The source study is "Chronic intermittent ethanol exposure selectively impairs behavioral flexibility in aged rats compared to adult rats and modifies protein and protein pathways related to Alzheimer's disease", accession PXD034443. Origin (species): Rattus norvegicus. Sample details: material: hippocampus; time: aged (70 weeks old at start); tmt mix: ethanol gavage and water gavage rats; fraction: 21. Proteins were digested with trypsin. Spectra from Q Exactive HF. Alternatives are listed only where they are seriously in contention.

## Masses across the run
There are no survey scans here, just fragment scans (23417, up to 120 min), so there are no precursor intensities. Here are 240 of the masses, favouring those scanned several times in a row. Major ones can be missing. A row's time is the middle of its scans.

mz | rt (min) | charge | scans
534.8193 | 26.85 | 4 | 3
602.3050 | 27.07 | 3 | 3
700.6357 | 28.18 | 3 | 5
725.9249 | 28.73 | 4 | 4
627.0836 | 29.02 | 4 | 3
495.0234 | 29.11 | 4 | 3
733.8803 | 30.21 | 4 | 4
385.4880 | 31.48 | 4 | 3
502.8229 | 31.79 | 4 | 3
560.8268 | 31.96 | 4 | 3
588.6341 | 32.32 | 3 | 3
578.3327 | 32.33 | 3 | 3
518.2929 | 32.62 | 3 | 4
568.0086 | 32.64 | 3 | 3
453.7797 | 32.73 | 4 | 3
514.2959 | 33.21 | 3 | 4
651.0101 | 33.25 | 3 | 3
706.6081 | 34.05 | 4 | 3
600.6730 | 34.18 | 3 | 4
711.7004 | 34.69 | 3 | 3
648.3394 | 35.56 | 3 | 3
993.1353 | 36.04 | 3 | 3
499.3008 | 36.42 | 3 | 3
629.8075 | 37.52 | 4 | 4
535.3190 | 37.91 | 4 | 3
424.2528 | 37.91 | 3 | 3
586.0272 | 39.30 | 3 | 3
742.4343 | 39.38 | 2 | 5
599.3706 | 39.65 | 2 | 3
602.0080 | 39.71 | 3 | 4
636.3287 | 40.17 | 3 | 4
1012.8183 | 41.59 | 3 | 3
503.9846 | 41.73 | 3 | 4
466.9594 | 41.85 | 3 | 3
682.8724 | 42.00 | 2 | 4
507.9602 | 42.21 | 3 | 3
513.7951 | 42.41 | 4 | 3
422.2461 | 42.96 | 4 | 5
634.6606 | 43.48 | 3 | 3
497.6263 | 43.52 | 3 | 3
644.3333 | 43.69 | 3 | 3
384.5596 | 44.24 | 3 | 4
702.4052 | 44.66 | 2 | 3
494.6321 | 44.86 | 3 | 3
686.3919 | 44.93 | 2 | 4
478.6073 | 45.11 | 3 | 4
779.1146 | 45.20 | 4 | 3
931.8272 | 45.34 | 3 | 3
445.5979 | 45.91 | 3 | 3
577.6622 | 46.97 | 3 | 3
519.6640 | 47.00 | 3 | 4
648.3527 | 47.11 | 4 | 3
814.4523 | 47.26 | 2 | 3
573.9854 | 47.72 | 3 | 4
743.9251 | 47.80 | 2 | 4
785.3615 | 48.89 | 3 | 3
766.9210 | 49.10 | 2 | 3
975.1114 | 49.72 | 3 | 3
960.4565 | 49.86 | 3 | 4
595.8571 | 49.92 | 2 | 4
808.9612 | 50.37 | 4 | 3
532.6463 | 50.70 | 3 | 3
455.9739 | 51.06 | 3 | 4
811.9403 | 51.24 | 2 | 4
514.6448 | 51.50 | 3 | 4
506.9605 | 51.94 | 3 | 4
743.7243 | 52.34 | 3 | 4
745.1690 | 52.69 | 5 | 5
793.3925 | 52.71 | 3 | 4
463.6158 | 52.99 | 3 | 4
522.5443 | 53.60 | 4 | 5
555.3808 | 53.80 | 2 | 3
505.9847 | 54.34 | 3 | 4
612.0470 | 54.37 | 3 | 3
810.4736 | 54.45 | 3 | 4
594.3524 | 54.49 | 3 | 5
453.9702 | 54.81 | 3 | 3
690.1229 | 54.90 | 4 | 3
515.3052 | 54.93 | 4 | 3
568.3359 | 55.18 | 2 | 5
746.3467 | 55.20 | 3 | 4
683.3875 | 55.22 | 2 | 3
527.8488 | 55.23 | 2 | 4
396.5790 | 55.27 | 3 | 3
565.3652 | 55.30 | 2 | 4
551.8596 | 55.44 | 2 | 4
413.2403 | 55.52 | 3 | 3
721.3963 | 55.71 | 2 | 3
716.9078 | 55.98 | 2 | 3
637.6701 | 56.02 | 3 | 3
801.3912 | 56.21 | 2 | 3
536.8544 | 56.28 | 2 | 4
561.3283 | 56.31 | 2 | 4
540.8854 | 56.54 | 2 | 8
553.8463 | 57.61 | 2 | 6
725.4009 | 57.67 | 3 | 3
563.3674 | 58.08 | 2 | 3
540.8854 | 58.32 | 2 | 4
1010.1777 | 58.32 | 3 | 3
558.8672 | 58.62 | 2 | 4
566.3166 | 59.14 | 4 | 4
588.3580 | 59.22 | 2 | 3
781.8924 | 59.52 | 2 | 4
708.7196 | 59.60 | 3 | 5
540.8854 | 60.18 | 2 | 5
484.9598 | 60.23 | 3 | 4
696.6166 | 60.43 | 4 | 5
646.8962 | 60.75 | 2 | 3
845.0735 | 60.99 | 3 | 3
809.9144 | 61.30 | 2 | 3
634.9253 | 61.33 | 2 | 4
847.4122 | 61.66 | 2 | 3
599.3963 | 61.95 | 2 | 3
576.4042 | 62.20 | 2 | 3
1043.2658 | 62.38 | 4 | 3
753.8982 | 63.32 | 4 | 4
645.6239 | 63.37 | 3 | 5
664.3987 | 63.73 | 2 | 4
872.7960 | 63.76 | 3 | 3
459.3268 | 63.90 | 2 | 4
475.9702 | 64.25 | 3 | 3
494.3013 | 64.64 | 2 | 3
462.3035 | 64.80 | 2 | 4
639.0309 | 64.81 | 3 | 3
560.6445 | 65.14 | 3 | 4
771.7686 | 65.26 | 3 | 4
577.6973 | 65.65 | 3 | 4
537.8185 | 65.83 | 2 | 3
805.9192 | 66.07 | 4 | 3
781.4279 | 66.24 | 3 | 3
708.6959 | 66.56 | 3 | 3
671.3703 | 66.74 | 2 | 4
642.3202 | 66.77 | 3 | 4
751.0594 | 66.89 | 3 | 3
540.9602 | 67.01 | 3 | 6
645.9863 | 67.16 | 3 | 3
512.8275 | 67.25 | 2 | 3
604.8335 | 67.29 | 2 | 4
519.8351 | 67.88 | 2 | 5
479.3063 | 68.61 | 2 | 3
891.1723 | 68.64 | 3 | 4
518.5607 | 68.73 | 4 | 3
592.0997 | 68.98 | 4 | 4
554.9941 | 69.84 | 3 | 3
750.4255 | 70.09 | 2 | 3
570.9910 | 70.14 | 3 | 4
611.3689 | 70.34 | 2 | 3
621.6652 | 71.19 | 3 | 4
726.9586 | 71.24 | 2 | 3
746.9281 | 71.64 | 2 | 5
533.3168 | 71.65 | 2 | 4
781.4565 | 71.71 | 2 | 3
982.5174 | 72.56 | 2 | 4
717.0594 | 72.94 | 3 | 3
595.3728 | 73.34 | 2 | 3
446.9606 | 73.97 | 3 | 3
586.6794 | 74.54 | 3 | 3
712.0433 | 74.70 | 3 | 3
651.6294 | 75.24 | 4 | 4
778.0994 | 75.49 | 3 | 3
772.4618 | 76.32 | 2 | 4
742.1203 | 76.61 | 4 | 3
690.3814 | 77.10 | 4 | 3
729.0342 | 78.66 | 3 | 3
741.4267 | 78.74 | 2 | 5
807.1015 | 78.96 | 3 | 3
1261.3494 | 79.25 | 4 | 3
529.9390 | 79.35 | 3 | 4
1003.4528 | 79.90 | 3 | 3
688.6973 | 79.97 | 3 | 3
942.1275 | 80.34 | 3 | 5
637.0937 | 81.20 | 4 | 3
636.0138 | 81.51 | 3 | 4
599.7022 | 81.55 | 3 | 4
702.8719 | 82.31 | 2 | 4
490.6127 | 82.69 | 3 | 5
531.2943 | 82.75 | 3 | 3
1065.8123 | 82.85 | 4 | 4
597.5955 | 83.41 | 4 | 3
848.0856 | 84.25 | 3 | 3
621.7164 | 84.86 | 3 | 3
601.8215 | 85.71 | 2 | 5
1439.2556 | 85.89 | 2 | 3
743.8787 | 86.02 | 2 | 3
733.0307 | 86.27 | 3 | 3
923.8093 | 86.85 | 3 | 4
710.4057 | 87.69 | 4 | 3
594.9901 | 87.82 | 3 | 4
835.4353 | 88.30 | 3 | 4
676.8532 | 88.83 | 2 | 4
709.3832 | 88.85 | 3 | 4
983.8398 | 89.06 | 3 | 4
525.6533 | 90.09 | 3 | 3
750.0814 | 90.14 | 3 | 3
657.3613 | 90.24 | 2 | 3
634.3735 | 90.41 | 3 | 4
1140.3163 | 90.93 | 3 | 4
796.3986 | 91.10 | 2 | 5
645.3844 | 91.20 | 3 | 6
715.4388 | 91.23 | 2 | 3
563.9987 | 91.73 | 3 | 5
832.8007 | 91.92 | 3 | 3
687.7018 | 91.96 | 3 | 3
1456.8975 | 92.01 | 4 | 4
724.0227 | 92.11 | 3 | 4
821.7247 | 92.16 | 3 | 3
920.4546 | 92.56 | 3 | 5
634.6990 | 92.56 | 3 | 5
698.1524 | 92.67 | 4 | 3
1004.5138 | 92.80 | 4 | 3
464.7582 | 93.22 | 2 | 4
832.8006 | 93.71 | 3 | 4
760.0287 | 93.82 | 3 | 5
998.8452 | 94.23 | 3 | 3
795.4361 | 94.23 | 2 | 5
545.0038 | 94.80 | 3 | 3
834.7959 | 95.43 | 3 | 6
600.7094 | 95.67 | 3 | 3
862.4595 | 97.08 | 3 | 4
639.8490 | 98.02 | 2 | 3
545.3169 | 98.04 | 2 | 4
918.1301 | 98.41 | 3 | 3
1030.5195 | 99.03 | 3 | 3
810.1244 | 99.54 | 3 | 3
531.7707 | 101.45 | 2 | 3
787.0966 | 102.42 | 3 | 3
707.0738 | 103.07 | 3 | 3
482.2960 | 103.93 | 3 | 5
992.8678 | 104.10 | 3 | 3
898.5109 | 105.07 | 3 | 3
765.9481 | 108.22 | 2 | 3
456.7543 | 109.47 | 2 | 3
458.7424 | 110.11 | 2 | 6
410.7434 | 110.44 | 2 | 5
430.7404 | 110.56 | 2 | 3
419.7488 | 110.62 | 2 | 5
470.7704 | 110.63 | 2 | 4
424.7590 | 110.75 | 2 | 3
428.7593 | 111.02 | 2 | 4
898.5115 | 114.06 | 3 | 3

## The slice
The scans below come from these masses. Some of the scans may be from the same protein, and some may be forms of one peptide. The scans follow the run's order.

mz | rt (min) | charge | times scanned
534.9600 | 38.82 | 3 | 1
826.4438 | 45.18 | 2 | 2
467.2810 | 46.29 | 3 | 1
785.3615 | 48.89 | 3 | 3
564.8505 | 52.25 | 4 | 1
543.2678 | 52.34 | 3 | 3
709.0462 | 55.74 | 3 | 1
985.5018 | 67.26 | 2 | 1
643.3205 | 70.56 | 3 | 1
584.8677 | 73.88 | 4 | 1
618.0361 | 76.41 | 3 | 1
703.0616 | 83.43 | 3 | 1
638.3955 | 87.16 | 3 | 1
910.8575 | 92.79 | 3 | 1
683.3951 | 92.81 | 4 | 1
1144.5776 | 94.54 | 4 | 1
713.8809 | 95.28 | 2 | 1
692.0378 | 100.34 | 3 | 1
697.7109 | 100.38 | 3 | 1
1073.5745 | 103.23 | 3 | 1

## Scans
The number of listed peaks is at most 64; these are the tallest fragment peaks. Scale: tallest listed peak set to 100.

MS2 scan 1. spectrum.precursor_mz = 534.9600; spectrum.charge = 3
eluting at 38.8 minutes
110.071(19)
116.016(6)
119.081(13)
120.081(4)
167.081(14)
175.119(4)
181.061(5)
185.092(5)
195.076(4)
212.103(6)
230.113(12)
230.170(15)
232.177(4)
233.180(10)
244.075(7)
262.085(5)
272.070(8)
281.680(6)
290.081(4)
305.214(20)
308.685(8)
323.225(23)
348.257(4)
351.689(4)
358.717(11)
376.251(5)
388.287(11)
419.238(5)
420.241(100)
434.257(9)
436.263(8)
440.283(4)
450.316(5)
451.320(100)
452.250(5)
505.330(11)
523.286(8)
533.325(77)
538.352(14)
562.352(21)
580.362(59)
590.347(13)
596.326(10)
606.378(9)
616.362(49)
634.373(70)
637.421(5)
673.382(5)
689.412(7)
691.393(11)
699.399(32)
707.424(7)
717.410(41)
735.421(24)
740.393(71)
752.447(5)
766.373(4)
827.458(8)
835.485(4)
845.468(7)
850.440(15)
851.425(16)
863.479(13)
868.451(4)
Likeliest peptide: (tmtpro)-DLTTQC(cam)EK(tmtpro) (prob. 0.99)
Protein: NADH dehydrogenase [ubiquinone] 1 alpha subcomplex subunit 13 (Yjefn3, A0ABK0LD16)
Annotation: y1 at 451.320 | y2 at 580.362 | y3 at 740.393 | y4 at 868.451 | b1 at 420.241 | b2 at 533.325 | b3 at 634.373 | b4 at 735.421 | b5 at 863.479 | y2-H2O at 562.352 | y2-H2O++ at 281.680 | y4-H2O at 850.440 | y4-NH3 at 851.425 | b3-H2O at 616.362 | b4-H2O at 717.410 | b5-H2O at 845.468 | a2 at 505.330 | a3 at 606.378 | a4 at 707.424 | a5 at 835.485 | TQ-H2O internal at 212.103 | TQ internal at 230.113 | C(cam)E-CO internal at 262.085 | C(cam)E-H2O internal at 272.070 | C(cam)E internal at 290.081 | cleaved tag at 305.214

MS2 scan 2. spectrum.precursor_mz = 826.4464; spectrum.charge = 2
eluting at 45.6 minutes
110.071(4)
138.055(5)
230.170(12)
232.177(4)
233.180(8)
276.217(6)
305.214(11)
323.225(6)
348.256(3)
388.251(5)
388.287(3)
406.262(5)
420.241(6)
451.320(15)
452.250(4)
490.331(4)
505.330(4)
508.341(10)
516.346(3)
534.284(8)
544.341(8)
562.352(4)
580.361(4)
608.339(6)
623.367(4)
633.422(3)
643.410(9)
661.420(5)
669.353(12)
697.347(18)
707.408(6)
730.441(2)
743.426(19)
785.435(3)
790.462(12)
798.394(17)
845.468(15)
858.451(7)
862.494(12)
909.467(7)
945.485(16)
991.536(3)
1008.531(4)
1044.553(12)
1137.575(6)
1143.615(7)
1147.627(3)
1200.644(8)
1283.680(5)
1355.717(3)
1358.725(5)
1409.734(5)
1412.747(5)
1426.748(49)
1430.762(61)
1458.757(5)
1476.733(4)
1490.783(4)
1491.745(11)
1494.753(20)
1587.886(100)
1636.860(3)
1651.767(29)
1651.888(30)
Likeliest peptide: (tmtpro)-M(ox)GVVSDYEK(tmtpro) (prob. 0.99)
Protein: Ubiquitin-like modifier-activating enzyme 5 (Uba5, Q5M7A4)
Annotation: y1 at 451.320 | y2 at 580.361 | y3 at 743.426 | y4 at 858.451 | y5 at 945.485 | y6 at 1044.553 | y7 at 1143.615 | y8 at 1200.644 | b1 at 452.250 | b3 at 608.339 | b4 at 707.408 | b6 at 909.467 | y2-H2O at 562.352 | b3-CH4SO at 544.341 | b4-CH4SO at 643.410 | b5-CH4SO at 730.441 | b6-CH4SO at 845.468 | b7-CH4SO at 1008.531 | b8-CH4SO at 1137.575 | p at 1651.888 | cleaved tag at 305.214

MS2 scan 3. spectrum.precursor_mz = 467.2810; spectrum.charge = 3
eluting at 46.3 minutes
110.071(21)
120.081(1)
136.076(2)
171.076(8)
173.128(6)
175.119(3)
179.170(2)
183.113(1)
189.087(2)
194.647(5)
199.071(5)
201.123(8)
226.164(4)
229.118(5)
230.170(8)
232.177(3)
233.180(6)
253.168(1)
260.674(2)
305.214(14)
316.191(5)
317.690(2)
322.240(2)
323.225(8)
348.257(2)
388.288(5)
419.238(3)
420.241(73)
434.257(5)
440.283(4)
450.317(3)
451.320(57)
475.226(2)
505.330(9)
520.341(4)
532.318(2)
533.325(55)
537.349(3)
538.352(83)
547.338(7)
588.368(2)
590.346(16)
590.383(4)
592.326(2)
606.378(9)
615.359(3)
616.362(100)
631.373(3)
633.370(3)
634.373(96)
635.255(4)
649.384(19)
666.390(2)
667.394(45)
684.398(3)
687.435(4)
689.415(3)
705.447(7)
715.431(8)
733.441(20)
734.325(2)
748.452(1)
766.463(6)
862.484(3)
Likeliest peptide: (tmtpro)-DITVESK(tmtpro) (prob. 0.99)
Protein: Translin-associated protein X (Tsnax, Q9JHB5)
Annotation: y1 at 451.320 | y1++ at 226.164 | y2 at 538.352 | y3 at 667.394 | y4 at 766.463 | y5++ at 434.257 | b1 at 420.241 | b2 at 533.325 | b3 at 634.373 | b4 at 733.441 | b5 at 862.484 | y2-H2O at 520.341 | y2-H2O++ at 260.674 | y3-H2O at 649.384 | y4-H2O at 748.452 | b3-H2O at 616.362 | b4-H2O at 715.431 | a2 at 505.330 | a3 at 606.378 | a4 at 705.447 | TV-CO internal at 173.128 | TV-H2O internal at 183.113 | TV internal at 201.123 | VE internal at 229.118 | cleaved tag at 305.214

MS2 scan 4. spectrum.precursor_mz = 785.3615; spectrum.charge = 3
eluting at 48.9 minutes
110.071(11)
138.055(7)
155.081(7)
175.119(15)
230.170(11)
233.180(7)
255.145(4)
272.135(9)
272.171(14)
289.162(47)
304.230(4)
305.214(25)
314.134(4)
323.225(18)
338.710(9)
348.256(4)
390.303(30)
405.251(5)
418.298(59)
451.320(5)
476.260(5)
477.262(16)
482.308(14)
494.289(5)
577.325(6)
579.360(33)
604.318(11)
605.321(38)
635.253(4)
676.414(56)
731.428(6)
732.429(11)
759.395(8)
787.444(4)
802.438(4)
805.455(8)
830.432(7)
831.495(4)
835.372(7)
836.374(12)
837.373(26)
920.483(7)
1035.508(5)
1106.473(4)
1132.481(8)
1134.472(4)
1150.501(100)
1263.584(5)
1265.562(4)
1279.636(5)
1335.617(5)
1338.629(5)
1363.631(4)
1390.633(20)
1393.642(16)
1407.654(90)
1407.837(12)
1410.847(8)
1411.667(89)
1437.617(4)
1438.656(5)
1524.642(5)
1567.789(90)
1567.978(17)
Likeliest peptide: (tmtpro)-GDQPGASGDN(deam)DDDEPPPLPR (prob. 0.95)
Protein: Membrane-associated progesterone receptor component 1 (Pgrmc1, P70580)
Annotation: y1 at 175.119 | y2 at 272.171 | y4 at 482.308 | y5 at 579.360 | y6 at 676.414 | y6++ at 338.710 | y7 at 805.455 | y8 at 920.483 | y9 at 1035.508 | y11 at 1265.562 | y13 at 1437.617 | y14 at 1524.642 | b2 at 477.262 | b3 at 605.321 | b5 at 759.395 | b6 at 830.432 | y2-NH3 at 255.145 | y7-H2O at 787.444 | a3 at 577.325 | a6 at 802.438 | PPPL internal at 405.251 | cleaved tag at 305.214

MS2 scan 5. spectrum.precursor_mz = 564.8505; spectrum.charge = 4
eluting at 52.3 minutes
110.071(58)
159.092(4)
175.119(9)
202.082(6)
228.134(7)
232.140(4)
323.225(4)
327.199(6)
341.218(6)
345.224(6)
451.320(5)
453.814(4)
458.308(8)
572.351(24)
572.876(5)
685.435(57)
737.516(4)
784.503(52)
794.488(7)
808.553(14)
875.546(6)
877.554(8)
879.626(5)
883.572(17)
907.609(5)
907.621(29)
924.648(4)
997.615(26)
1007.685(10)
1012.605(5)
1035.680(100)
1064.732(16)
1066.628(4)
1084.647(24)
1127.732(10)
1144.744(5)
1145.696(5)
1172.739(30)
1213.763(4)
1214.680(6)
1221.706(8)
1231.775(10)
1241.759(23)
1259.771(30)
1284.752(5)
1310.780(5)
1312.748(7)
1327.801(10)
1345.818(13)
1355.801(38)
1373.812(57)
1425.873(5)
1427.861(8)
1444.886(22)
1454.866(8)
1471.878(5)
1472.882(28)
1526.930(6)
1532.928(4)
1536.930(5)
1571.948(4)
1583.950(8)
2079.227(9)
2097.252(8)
Likeliest peptide: (tmtpro)-K(tmtpro)AVQHSNVVINLIGR (prob. 0.99)
Protein: NADH dehydrogenase [ubiquinone] 1 alpha subcomplex subunit 9, mitochondrial (Ndufa9, Q5BK63)
Annotation: y1 at 175.119 | y2 at 232.140 | y3 at 345.224 | y4 at 458.308 | y5 at 572.351 | y6 at 685.435 | y7 at 784.503 | y8 at 883.572 | y9 at 997.615 | y10 at 1084.647 | y11 at 1221.706 | b1 at 737.516 | b2 at 808.553 | b3 at 907.621 | b4 at 1035.680 | b5 at 1172.739 | b6 at 1259.771 | b7 at 1373.812 | b8 at 1472.882 | b9 at 1571.948 | y10-H2O at 1066.628 | b6-H2O at 1241.759 | b7-H2O at 1355.801 | b8-H2O at 1454.866 | a3 at 879.626 | a4 at 1007.685 | a5 at 1144.744 | a6 at 1231.775 | a7 at 1345.818 | a8 at 1444.886 | SN internal at 202.082 | VQ internal at 228.134 | INL internal at 341.218 | immonium H at 110.071

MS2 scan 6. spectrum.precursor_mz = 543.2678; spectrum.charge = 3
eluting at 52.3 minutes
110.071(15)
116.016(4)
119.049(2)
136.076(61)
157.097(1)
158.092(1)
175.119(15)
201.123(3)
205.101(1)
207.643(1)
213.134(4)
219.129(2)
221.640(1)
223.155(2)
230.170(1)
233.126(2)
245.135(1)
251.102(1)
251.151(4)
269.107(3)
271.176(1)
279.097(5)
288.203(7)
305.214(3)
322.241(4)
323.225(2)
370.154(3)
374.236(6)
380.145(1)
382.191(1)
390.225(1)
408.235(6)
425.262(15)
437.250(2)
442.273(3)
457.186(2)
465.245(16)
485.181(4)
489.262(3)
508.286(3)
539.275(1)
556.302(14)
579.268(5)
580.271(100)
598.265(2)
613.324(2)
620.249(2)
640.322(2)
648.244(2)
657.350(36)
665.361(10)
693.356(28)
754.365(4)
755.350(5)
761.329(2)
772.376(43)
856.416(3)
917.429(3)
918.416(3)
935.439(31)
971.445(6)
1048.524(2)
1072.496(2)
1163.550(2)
Likeliest peptide: (tmtpro)-C(cam)DIYDTMHLR (prob. 0.99)
Protein: NADH dehydrogenase [ubiquinone] 1 alpha subcomplex subunit 9, mitochondrial (Ndufa9, Q5BK63)
Annotation: y1 at 175.119 | y2 at 288.203 | y3 at 425.262 | y3++ at 213.134 | y4 at 556.302 | y5 at 657.350 | y6 at 772.376 | y7 at 935.439 | y8 at 1048.524 | y9 at 1163.550 | b1 at 465.245 | b2 at 580.271 | b3 at 693.356 | b4 at 856.416 | b5 at 971.445 | b6 at 1072.496 | y1-NH3 at 158.092 | y2-NH3 at 271.176 | y3-NH3 at 408.235 | y4-NH3 at 539.275 | y5-NH3 at 640.322 | y6-H2O at 754.365 | y6-NH3 at 755.350 | y7-H2O at 917.429 | y7-NH3 at 918.416 | a1 at 437.250 | a3 at 665.361 | HL-CO internal at 223.155 | YD-CO internal at 251.102 | HL internal at 251.151 | MH internal at 269.107 | YD internal at 279.097 | TMH internal at 370.154 | YDT internal at 380.145 | MHL internal at 382.191 | DTMH internal at 485.181 | immonium H at 110.071 | immonium Y at 136.076 | cleaved tag at 305.214

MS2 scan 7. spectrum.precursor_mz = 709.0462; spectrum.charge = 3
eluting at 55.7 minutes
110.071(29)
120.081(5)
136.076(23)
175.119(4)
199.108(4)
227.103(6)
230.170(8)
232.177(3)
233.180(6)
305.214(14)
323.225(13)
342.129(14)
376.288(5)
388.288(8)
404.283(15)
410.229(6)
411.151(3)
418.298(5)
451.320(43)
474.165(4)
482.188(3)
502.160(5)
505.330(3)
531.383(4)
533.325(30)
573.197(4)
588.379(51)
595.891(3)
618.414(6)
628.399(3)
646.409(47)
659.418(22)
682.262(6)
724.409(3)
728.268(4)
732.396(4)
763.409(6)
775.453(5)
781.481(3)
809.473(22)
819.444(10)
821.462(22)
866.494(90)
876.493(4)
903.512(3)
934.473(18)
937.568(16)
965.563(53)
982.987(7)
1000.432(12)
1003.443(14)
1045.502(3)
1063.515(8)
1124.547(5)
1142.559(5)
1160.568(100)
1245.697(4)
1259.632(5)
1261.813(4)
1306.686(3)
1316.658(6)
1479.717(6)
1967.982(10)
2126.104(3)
Likeliest peptide: (tmtpro)-VEIYGVPEDC(cam)AHK(tmtpro) (prob. 0.99)
Protein: Phosphoinositide phospholipase C (Plcd3, A0ABK0LMR7)
Annotation: y1 at 451.320 | y2 at 588.379 | y3 at 659.418 | y4 at 819.444 | y4++ at 410.229 | y5 at 934.473 | y6 at 1063.515 | y7 at 1160.568 | y8 at 1259.632 | y9 at 1316.658 | y10 at 1479.717 | b1 at 404.283 | b2 at 533.325 | b3 at 646.409 | b4 at 809.473 | b5 at 866.494 | b6 at 965.563 | b9 at 1306.686 | y6-H2O at 1045.502 | y7-H2O at 1142.559 | b3-H2O at 628.399 | a1 at 376.288 | a2 at 505.330 | a3 at 618.414 | a4 at 781.481 | a6 at 937.568 | PE-CO internal at 199.108 | PE internal at 227.103 | PED internal at 342.129 | PEDC(cam) internal at 502.160 | PEDC(cam)A internal at 573.197 | immonium H at 110.071 | immonium Y at 136.076 | cleaved tag at 305.214

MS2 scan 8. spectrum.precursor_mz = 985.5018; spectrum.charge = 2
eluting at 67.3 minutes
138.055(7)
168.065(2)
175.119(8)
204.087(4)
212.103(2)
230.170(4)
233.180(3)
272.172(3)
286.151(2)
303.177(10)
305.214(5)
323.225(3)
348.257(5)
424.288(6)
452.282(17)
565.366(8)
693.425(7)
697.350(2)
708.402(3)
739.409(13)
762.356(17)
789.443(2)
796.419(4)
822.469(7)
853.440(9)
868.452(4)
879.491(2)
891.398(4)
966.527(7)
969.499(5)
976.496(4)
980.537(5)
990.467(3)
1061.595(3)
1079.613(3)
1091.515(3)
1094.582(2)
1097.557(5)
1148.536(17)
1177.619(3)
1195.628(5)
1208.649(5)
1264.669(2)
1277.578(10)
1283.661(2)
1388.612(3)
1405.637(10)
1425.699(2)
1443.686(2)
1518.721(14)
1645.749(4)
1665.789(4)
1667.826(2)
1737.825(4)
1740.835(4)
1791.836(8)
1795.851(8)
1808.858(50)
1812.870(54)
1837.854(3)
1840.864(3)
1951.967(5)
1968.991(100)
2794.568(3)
Likeliest peptide: (tmtpro)-FLQEGTVEGC(cam)LEQR (prob. 0.99)
Protein: C2 calcium-dependent domain containing 5 (C2cd5, A0ABK0LND7)
Annotation: y1 at 175.119 | y2 at 303.177 | y6 at 762.356 | y7 at 891.398 | y8 at 990.467 | y9 at 1091.515 | y10 at 1148.536 | y11 at 1277.578 | y12 at 1405.637 | y13 at 1518.721 | b1 at 452.282 | b2 at 565.366 | b3 at 693.425 | b4 at 822.469 | b5 at 879.491 | b6 at 980.537 | b7 at 1079.613 | b8 at 1208.649 | b10 at 1425.699 | b12 at 1667.826 | y2-NH3 at 286.151 | y12-NH3 at 1388.612 | b7-H2O at 1061.595 | a1 at 424.288 | p-H2O++ at 976.496 | cleaved tag at 305.214

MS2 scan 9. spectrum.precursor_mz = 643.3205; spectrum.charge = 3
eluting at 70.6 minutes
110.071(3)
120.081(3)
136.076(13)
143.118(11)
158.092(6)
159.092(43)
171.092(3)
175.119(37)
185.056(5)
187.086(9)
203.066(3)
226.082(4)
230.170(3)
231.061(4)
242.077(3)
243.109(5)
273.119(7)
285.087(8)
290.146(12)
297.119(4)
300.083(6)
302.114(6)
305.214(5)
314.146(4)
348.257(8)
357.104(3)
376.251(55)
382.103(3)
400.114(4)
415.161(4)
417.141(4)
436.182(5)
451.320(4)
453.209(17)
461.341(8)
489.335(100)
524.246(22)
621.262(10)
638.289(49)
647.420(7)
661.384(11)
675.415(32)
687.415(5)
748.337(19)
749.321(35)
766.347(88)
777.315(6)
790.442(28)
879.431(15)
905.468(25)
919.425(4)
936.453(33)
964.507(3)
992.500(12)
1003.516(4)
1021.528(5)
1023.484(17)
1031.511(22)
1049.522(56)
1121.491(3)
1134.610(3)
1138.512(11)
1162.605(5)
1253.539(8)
Likeliest peptide: (tmtpro)-ALWDDSGIQNAYDR (prob. 0.99)
Protein: Guanine nucleotide-binding protein subunit alpha-13 (Gna13, Q6Q7Y5)
Annotation: y1 at 175.119 | y2 at 290.146 | y3 at 453.209 | y4 at 524.246 | y5 at 638.289 | y6 at 766.347 | y7 at 879.431 | y8 at 936.453 | y9 at 1023.484 | y10 at 1138.512 | y11 at 1253.539 | b1 at 376.251 | b2 at 489.335 | b3 at 675.415 | b4 at 790.442 | b5 at 905.468 | b6 at 992.500 | b7 at 1049.522 | b8 at 1162.605 | y1-NH3 at 158.092 | y2-NH3 at 273.119 | y3-NH3 at 436.182 | y5-NH3 at 621.262 | y6-H2O at 748.337 | y6-NH3 at 749.321 | y8-NH3 at 919.425 | y10-NH3 at 1121.491 | b7-H2O at 1031.511 | a1 at 348.257 | a2 at 461.341 | a3 at 647.420 | a6 at 964.507 | a7 at 1021.528 | a8 at 1134.610 | DS-H2O internal at 185.056 | DS internal at 203.066 | DD internal at 231.061 | QN internal at 243.109 | WD internal at 302.114 | QNA internal at 314.146 | WDD internal at 417.141 | immonium Y at 136.076 | immonium W at 159.092 | cleaved tag at 305.214

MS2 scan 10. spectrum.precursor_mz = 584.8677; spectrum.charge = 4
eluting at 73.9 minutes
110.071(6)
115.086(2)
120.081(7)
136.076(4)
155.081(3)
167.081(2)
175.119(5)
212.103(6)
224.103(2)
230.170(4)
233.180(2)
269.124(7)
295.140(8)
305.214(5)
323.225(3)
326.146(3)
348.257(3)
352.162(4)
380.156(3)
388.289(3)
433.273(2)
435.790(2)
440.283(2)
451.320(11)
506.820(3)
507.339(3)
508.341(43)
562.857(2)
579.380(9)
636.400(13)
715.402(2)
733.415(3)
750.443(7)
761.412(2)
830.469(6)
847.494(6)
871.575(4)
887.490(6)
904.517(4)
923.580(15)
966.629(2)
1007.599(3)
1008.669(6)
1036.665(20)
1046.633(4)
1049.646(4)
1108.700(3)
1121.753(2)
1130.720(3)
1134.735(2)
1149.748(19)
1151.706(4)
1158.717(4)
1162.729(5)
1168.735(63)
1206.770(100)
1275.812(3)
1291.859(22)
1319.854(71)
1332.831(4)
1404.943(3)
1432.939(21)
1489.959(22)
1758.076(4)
Likeliest peptide: (tmtpro)-K(tmtpro)GEILGLLGPNGAGK(tmtpro) (prob. 0.99)
Protein: Cholesterol transporter ABCA5 (Abca5, Q8CF82)
Annotation: y1 at 451.320 | y2 at 508.341 | y3 at 579.380 | y4 at 636.400 | y5 at 750.443 | y6 at 847.494 | y7 at 904.517 | b3 at 923.580 | b4 at 1036.665 | b5 at 1149.748 | b6 at 1206.770 | b7 at 1319.854 | b8 at 1432.939 | b9 at 1489.959 | b12 at 1758.076 | y5-NH3 at 733.415 | y6-NH3 at 830.469 | y7-NH3 at 887.490 | a4 at 1008.669 | a5 at 1121.753 | a7 at 1291.859 | a8 at 1404.943 | p++ at 1168.735 | GP internal at 155.081 | PN internal at 212.103 | GPN internal at 269.124 | GPNG internal at 326.146 | cleaved tag at 305.214

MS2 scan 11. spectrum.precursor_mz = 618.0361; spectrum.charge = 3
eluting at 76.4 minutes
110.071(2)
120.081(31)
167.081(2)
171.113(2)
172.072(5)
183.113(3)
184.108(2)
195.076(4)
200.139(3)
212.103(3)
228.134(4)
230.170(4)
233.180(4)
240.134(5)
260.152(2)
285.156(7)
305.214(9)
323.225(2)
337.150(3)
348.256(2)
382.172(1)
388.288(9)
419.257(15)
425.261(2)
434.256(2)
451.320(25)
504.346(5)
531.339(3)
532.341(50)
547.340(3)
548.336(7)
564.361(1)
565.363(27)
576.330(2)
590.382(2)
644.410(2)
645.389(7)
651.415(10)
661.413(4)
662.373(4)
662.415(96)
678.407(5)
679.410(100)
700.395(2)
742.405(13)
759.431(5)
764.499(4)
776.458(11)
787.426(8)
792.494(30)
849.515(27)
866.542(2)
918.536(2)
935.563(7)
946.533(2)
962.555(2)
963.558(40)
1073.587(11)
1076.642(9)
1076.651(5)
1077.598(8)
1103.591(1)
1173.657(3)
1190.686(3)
Likeliest peptide: (tmtpro)-NLFIGNLNPNK(tmtpro) (prob. 0.99)
Protein: Nucleolin (Ncl, P13383)
Annotation: y1 at 451.320 | y2 at 565.363 | y3 at 662.415 | y4 at 776.458 | b1 at 419.257 | b2 at 532.341 | b3 at 679.410 | b4 at 792.494 | b5 at 849.515 | b6 at 963.558 | b7 at 1076.642 | b8 at 1190.686 | y2-NH3 at 548.336 | y3-H2O at 644.410 | y3-NH3 at 645.389 | y4-NH3 at 759.431 | b6-NH3 at 946.533 | b8-NH3 at 1173.657 | a2 at 504.346 | a3 at 651.415 | a4 at 764.499 | a6 at 935.563 | IG internal at 171.113 | GN internal at 172.072 | NP-CO internal at 184.108 | NL-CO internal at 200.139 | NP internal at 212.103 | NL internal at 228.134 | IGN internal at 285.156 | immonium F at 120.081 | cleaved tag at 305.214

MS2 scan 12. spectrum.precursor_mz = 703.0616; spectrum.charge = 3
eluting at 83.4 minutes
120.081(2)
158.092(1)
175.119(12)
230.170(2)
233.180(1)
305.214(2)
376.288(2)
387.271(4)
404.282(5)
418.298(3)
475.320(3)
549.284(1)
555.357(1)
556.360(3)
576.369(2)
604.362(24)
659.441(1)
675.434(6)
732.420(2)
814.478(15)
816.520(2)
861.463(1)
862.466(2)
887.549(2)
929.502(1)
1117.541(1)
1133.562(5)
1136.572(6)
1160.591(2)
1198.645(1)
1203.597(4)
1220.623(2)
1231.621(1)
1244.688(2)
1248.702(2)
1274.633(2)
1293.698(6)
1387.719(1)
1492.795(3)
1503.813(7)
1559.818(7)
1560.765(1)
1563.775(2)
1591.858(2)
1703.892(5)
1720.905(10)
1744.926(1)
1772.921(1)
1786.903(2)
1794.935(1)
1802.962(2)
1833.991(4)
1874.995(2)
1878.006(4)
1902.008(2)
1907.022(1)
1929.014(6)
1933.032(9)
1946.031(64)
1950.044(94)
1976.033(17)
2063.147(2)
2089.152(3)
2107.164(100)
Likeliest peptide: no confident match

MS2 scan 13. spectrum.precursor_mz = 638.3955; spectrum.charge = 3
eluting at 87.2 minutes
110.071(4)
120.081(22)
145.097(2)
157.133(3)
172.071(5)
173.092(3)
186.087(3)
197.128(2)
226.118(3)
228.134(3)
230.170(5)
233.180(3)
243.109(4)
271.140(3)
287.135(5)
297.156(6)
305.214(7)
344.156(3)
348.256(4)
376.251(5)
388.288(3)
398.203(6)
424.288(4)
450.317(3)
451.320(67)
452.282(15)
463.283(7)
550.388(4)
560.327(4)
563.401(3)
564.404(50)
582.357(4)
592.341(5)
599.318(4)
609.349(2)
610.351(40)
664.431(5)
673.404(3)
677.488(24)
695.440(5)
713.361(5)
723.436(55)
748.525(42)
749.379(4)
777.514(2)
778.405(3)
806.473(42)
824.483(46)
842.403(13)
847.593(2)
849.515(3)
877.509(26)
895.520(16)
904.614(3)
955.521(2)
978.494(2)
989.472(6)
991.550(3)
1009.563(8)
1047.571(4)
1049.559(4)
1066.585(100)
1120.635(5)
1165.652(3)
Likeliest peptide: (tmtpro)-ASFITANGVALLK(tmtpro) (prob. 0.99)
Protein: Protein unc-45 homolog A (Unc45a, Q32PZ3)
Annotation: y1 at 451.320 | y2 at 564.404 | y3 at 677.488 | y4 at 748.525 | y5 at 847.593 | y6 at 904.614 | b1 at 376.251 | b2 at 463.283 | b3 at 610.351 | b4 at 723.436 | b5 at 824.483 | b6 at 895.520 | b7 at 1009.563 | b8 at 1066.585 | b9 at 1165.652 | b3-H2O at 592.341 | b5-H2O at 806.473 | b6-H2O at 877.509 | b7-H2O at 991.550 | b8-NH3 at 1049.559 | a1 at 348.256 | a3 at 582.357 | a4 at 695.440 | TA-CO internal at 145.097 | NG internal at 172.071 | TA internal at 173.092 | AN internal at 186.087 | GVA internal at 228.134 | ANG internal at 243.109 | NGV internal at 271.140 | TAN internal at 287.135 | TANG internal at 344.156 | immonium F at 120.081 | cleaved tag at 305.214

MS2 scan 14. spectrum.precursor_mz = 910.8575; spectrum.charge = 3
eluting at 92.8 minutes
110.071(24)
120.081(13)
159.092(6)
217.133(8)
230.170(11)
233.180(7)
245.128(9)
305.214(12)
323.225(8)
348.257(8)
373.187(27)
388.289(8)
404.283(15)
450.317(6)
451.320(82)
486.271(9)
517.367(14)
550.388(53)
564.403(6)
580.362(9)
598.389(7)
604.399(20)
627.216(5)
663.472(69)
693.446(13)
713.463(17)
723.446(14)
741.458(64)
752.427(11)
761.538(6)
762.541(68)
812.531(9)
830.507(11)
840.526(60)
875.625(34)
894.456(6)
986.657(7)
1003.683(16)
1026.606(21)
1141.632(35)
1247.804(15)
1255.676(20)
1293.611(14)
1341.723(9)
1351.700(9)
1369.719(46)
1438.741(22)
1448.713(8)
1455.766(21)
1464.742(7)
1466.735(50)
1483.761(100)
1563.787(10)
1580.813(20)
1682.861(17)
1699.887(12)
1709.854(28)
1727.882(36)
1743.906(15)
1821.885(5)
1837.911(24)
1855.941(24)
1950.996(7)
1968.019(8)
Likeliest peptide: (tmtpro)-VISHVWDNNNPFQIVLVK(tmtpro) (prob. 0.99)
Protein: Phosphatidylinositol 4,5-bisphosphate 3-kinase catalytic subunit beta isoform (Pik3cb, A6I2C5)
Annotation: y1 at 451.320 | y2 at 550.388 | y3 at 663.472 | y4 at 762.541 | y5 at 875.625 | y6 at 1003.683 | y8 at 1247.804 | b1 at 404.283 | b2 at 517.367 | b3 at 604.399 | b4 at 741.458 | b5 at 840.526 | b6 at 1026.606 | b7 at 1141.632 | b8 at 1255.676 | b9 at 1369.719 | b10 at 1483.761 | b11 at 1580.813 | b12 at 1727.882 | b13 at 1855.941 | y6-NH3 at 986.657 | b4-H2O at 723.446 | b9-H2O at 1351.700 | b10-NH3 at 1466.735 | b11-NH3 at 1563.787 | a4 at 713.463 | a5 at 812.531 | a9 at 1341.723 | a10 at 1455.766 | a12 at 1699.887 | PF-CO internal at 217.133 | PF internal at 245.128 | PFQ internal at 373.187 | PFQI internal at 486.271 | immonium H at 110.071 | immonium F at 120.081 | immonium W at 159.092 | cleaved tag at 305.214

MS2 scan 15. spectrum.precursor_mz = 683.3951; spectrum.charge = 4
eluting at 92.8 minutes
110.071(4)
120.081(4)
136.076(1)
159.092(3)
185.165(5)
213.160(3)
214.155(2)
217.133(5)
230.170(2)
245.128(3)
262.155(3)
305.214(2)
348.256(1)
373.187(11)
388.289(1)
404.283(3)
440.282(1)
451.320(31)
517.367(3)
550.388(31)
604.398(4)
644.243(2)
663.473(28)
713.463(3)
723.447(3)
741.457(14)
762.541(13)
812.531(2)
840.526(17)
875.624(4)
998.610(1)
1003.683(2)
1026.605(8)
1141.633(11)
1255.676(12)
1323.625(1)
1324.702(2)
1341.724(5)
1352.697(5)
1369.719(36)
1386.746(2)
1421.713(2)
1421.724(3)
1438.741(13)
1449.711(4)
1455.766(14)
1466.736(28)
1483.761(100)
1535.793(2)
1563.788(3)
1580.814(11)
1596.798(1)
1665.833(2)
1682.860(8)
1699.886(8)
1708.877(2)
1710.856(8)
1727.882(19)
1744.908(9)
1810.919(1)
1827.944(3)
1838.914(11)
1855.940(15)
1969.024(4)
The same neutral mass as scan 14, at another charge and at about the same time. The peaks in common include scan 14's b12, b13, y1, y2, y3, y4, y5 and y6.
Likeliest peptide: (tmtpro)-VISHVWDNNNPFQIVLVK(tmtpro) (prob. 0.99)
Protein: Phosphatidylinositol 4,5-bisphosphate 3-kinase catalytic subunit beta isoform (Pik3cb, A6I2C5)
Annotation: y1 at 451.320 | y2 at 550.388 | y3 at 663.473 | y4 at 762.541 | y5 at 875.624 | y6 at 1003.683 | b1 at 404.283 | b2 at 517.367 | b3 at 604.398 | b4 at 741.457 | b5 at 840.526 | b6 at 1026.605 | b7 at 1141.633 | b8 at 1255.676 | b9 at 1369.719 | b10 at 1483.761 | b11 at 1580.814 | b12 at 1727.882 | b13 at 1855.940 | b14 at 1969.024 | b4-H2O at 723.447 | b9-NH3 at 1352.697 | b10-NH3 at 1466.736 | b11-NH3 at 1563.788 | b12-NH3 at 1710.856 | b13-NH3 at 1838.914 | a4 at 713.463 | a5 at 812.531 | a6 at 998.610 | a9 at 1341.724 | a10 at 1455.766 | a12 at 1699.886 | a13 at 1827.944 | IV-CO internal at 185.165 | IV internal at 213.160 | PF-CO internal at 217.133 | PF internal at 245.128 | PFQ internal at 373.187 | immonium H at 110.071 | immonium F at 120.081 | immonium W at 159.092 | cleaved tag at 305.214

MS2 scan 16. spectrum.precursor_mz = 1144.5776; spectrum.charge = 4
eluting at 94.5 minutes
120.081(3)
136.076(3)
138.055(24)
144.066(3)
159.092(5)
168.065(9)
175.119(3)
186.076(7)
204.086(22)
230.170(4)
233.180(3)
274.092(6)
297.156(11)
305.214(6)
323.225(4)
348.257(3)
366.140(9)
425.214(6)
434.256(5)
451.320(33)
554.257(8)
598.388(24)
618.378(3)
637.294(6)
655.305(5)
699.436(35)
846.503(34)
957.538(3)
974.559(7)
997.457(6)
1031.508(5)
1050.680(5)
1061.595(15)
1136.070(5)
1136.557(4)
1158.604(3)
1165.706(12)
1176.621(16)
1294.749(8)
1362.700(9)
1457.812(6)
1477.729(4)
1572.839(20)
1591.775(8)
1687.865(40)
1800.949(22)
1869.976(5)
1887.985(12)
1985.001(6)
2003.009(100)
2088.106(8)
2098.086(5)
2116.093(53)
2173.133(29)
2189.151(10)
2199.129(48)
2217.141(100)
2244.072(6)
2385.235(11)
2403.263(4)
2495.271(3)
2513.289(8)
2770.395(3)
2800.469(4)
Likeliest peptide: (tmtpro)-EALK(tmtpro)DEYDDLSDLTPAQQETLNDWDSQFTFK(tmtpro) (prob. 0.99)
Protein: Membrane-associated progesterone receptor component 1 (Pgrmc1, P70580)
Annotation: y1 at 451.320 | y2 at 598.388 | y3 at 699.436 | y4 at 846.503 | y5 at 974.559 | y6 at 1061.595 | y7 at 1176.621 | y8 at 1362.700 | y9 at 1477.729 | y10 at 1591.775 | b1 at 434.256 | b3 at 618.378 | b4 at 1050.680 | b5 at 1165.706 | b6 at 1294.749 | b7 at 1457.812 | b8 at 1572.839 | b9 at 1687.865 | b10 at 1800.949 | b11 at 1887.985 | b12 at 2003.009 | b13 at 2116.093 | b14 at 2217.141 | b16 at 2385.235 | b17 at 2513.289 | b19 at 2770.395 | y5-NH3 at 957.538 | y7-H2O at 1158.604 | y16-H2O at 2244.072 | b11-H2O at 1869.976 | b12-H2O at 1985.001 | b13-H2O at 2098.086 | b14-H2O at 2199.129 | b17-H2O at 2495.271 | a13 at 2088.106 | a14 at 2189.151 | PAQ internal at 297.156 | PAQQ internal at 425.214 | PAQQE internal at 554.257 | PAQQET internal at 655.305 | immonium F at 120.081 | immonium Y at 136.076 | immonium W at 159.092 | cleaved tag at 305.214

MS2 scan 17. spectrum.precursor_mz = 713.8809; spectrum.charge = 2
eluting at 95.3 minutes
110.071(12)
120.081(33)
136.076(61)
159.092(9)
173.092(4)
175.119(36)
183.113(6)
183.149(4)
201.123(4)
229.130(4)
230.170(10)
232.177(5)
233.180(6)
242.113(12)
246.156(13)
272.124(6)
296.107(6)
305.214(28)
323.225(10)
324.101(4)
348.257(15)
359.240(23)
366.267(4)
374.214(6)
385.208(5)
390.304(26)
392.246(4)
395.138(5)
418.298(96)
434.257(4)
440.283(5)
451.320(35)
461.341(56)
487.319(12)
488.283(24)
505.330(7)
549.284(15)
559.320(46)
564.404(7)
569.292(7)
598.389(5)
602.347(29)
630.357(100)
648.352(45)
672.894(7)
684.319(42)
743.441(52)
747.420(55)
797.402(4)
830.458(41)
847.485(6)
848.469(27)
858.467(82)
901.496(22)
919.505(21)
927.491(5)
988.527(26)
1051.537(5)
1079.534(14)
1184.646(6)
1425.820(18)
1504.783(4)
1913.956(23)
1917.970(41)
Likeliest peptide: (tmtpro)-IC(triox)DIAAELAR (prob. 0.90)
Protein: Importin 5 (Ipo5, A0ABK0LAL4)
Annotation: y1 at 175.119 | y2 at 246.156 | y3 at 359.240 | y4 at 488.283 | y5 at 559.320 | y6 at 630.357 | y7 at 743.441 | y8 at 858.467 | b1 at 418.298 | b2 at 569.292 | b3 at 684.319 | b4 at 797.402 | y2-NH3 at 229.130 | a1 at 390.304 | AAE internal at 272.124 | IAAE internal at 385.208 | cleaved tag at 305.214

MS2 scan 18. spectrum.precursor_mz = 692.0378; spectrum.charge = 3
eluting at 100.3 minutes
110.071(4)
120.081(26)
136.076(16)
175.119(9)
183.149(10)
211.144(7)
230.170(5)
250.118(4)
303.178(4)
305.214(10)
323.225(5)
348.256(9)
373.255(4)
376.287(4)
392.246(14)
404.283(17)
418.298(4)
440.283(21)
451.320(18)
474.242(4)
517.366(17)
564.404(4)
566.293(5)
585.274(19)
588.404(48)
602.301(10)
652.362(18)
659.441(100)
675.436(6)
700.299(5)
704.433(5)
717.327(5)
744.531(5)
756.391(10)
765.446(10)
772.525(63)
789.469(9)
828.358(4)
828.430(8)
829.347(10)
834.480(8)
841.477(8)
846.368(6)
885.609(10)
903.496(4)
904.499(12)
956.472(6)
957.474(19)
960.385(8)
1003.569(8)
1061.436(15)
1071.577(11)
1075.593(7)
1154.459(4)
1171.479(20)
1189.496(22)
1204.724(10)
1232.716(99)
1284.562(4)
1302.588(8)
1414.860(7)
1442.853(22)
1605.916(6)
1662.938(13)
Likeliest peptide: unknown

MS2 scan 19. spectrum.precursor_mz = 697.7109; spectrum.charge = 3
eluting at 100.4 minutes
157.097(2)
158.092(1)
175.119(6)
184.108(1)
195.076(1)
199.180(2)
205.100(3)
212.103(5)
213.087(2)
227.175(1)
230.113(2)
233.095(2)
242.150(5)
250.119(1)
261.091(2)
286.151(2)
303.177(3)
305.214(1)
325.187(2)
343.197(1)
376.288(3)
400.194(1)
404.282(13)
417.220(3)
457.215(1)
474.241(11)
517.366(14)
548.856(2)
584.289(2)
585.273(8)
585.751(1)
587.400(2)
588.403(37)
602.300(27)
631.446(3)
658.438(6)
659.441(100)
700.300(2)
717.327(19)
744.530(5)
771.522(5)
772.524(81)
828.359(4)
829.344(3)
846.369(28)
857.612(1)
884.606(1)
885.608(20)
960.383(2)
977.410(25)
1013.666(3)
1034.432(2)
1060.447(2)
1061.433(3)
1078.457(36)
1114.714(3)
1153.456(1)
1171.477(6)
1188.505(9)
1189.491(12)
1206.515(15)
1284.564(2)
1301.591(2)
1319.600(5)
Likeliest peptide: (tmtpro)-VIAALLQTMEDQGNQR (prob. 0.99)
Protein: Importin 5 (Ipo5, A0ABK0LAL4)
Annotation: y1 at 175.119 | y2 at 303.177 | y3 at 417.220 | y4 at 474.241 | y5 at 602.300 | y6 at 717.327 | y7 at 846.369 | y8 at 977.410 | y9 at 1078.457 | y10 at 1206.515 | y11 at 1319.600 | b1 at 404.282 | b2 at 517.366 | b3 at 588.403 | b4 at 659.441 | b5 at 772.524 | b6 at 885.608 | b7 at 1013.666 | b8 at 1114.714 | y1-NH3 at 158.092 | y2-NH3 at 286.151 | y3-NH3 at 400.194 | y4-NH3 at 457.215 | y5-NH3 at 585.273 | y6-NH3 at 700.300 | y7-H2O at 828.359 | y7-NH3 at 829.344 | y8-NH3 at 960.383 | y9-H2O at 1060.447 | y9-NH3 at 1061.433 | y10-H2O at 1188.505 | y10-NH3 at 1189.491 | y11-H2O at 1301.591 | a1 at 376.288 | a4 at 631.446 | a5 at 744.530 | a6 at 857.612 | LL-CO internal at 199.180 | TM-CO internal at 205.100 | QT-H2O internal at 212.103 | LL internal at 227.175 | QT internal at 230.113 | TM internal at 233.095 | LQ internal at 242.150 | ME internal at 261.091 | LQT-H2O internal at 325.187 | LQT internal at 343.197 | cleaved tag at 305.214

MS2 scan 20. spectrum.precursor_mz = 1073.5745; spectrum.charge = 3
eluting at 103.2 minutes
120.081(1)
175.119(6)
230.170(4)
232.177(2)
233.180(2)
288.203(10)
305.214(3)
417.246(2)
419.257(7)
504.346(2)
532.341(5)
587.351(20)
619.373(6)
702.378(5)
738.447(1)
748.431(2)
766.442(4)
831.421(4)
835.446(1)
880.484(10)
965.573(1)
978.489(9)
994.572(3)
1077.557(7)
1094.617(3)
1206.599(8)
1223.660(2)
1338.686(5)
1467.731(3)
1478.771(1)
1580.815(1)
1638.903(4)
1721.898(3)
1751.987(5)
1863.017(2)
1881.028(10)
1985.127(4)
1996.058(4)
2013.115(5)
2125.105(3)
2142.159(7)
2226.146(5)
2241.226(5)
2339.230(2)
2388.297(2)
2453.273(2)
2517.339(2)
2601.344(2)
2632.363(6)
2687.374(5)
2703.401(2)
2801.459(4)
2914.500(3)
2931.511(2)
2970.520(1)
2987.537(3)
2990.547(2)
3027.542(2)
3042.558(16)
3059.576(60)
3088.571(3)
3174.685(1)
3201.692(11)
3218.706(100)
Likeliest peptide: (tmtpro)-NLSFNITEDELK(tmtpro)EVFEDAVEIR (prob. 0.99)
Protein: Nucleolin (Ncl, P13383)
Annotation: y1 at 175.119 | y2 at 288.203 | y3 at 417.246 | y5 at 587.351 | y6 at 702.378 | y7 at 831.421 | y8 at 978.489 | y9 at 1077.557 | y10 at 1206.599 | y11 at 1638.903 | y12 at 1751.987 | y13 at 1881.028 | y14 at 1996.058 | y15 at 2125.105 | y16 at 2226.146 | y17 at 2339.230 | y18 at 2453.273 | y20 at 2687.374 | b1 at 419.257 | b2 at 532.341 | b3 at 619.373 | b4 at 766.442 | b5 at 880.484 | b7 at 1094.617 | b8 at 1223.660 | b9 at 1338.686 | b10 at 1467.731 | b11 at 1580.815 | b12 at 2013.115 | b13 at 2142.159 | b14 at 2241.226 | b15 at 2388.297 | b16 at 2517.339 | b17 at 2632.363 | b18 at 2703.401 | b20 at 2931.511 | y13-H2O at 1863.017 | b4-H2O at 748.431 | b20-NH3 at 2914.500 | a2 at 504.346 | a4 at 738.447 | a12 at 1985.127 | p at 3218.706 | immonium F at 120.081 | cleaved tag at 305.214

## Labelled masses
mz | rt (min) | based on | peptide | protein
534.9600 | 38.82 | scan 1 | (tmtpro)-DLTTQC(cam)EK(tmtpro) | Yjefn3
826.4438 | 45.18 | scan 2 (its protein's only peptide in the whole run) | (tmtpro)-M(ox)GVVSDYEK(tmtpro) | Uba5 (rests on one peptide)
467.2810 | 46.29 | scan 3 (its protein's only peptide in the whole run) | (tmtpro)-DITVESK(tmtpro) | Tsnax (rests on one peptide)
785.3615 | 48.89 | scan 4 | (tmtpro)-GDQPGASGDN(deam)DDDEPPPLPR | Pgrmc1
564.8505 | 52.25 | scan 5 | (tmtpro)-K(tmtpro)AVQHSNVVINLIGR | Ndufa9
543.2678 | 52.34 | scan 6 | (tmtpro)-C(cam)DIYDTMHLR | Ndufa9
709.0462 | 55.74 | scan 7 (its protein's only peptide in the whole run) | (tmtpro)-VEIYGVPEDC(cam)AHK(tmtpro) | Plcd3 (rests on one peptide)
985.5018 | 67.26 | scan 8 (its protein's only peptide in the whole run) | (tmtpro)-FLQEGTVEGC(cam)LEQR | C2cd5 (rests on one peptide)
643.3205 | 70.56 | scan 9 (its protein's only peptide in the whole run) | (tmtpro)-ALWDDSGIQNAYDR | Gna13 (rests on one peptide)
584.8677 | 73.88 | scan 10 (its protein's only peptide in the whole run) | (tmtpro)-K(tmtpro)GEILGLLGPNGAGK(tmtpro) | Abca5 (rests on one peptide)
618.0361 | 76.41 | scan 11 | (tmtpro)-NLFIGNLNPNK(tmtpro) | Ncl
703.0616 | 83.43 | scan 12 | unlabelled | -
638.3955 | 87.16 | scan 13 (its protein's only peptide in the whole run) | (tmtpro)-ASFITANGVALLK(tmtpro) | Unc45a (rests on one peptide)
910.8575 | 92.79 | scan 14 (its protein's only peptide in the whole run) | (tmtpro)-VISHVWDNNNPFQIVLVK(tmtpro) | Pik3cb (rests on one peptide)
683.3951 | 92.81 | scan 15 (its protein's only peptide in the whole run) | (tmtpro)-VISHVWDNNNPFQIVLVK(tmtpro) | Pik3cb (rests on one peptide)
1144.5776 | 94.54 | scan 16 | (tmtpro)-EALK(tmtpro)DEYDDLSDLTPAQQETLNDWDSQFTFK(tmtpro) | Pgrmc1
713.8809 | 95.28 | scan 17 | (tmtpro)-IC(triox)DIAAELAR | Ipo5
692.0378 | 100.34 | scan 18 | unlabelled | -
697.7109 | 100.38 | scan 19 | (tmtpro)-VIAALLQTMEDQGNQR | Ipo5
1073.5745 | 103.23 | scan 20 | (tmtpro)-NLSFNITEDELK(tmtpro)EVFEDAVEIR | Ncl

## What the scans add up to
- Scans 4 and 16: 2 peptides of Membrane-associated progesterone receptor component 1 (Pgrmc1, P70580). These scans cover residues 48-67 and 133-163 of its 195 residues.
- Scans 5 and 6: 2 peptides of NADH dehydrogenase [ubiquinone] 1 alpha subcomplex subunit 9, mitochondrial (Ndufa9, Q5BK63). These scans cover residues 86-95 and 118-132 of its 377 residues.
- Scans 11 and 20: 2 peptides of Nucleolin (Ncl, P13383). These scans cover residues 312-322 and 403-424 of its 713 residues.
- Scans 17 and 19: 2 peptides of Importin 5 (Ipo5, A0ABK0LAL4). These scans cover residues 254-263 and 587-602 of its 1242 residues.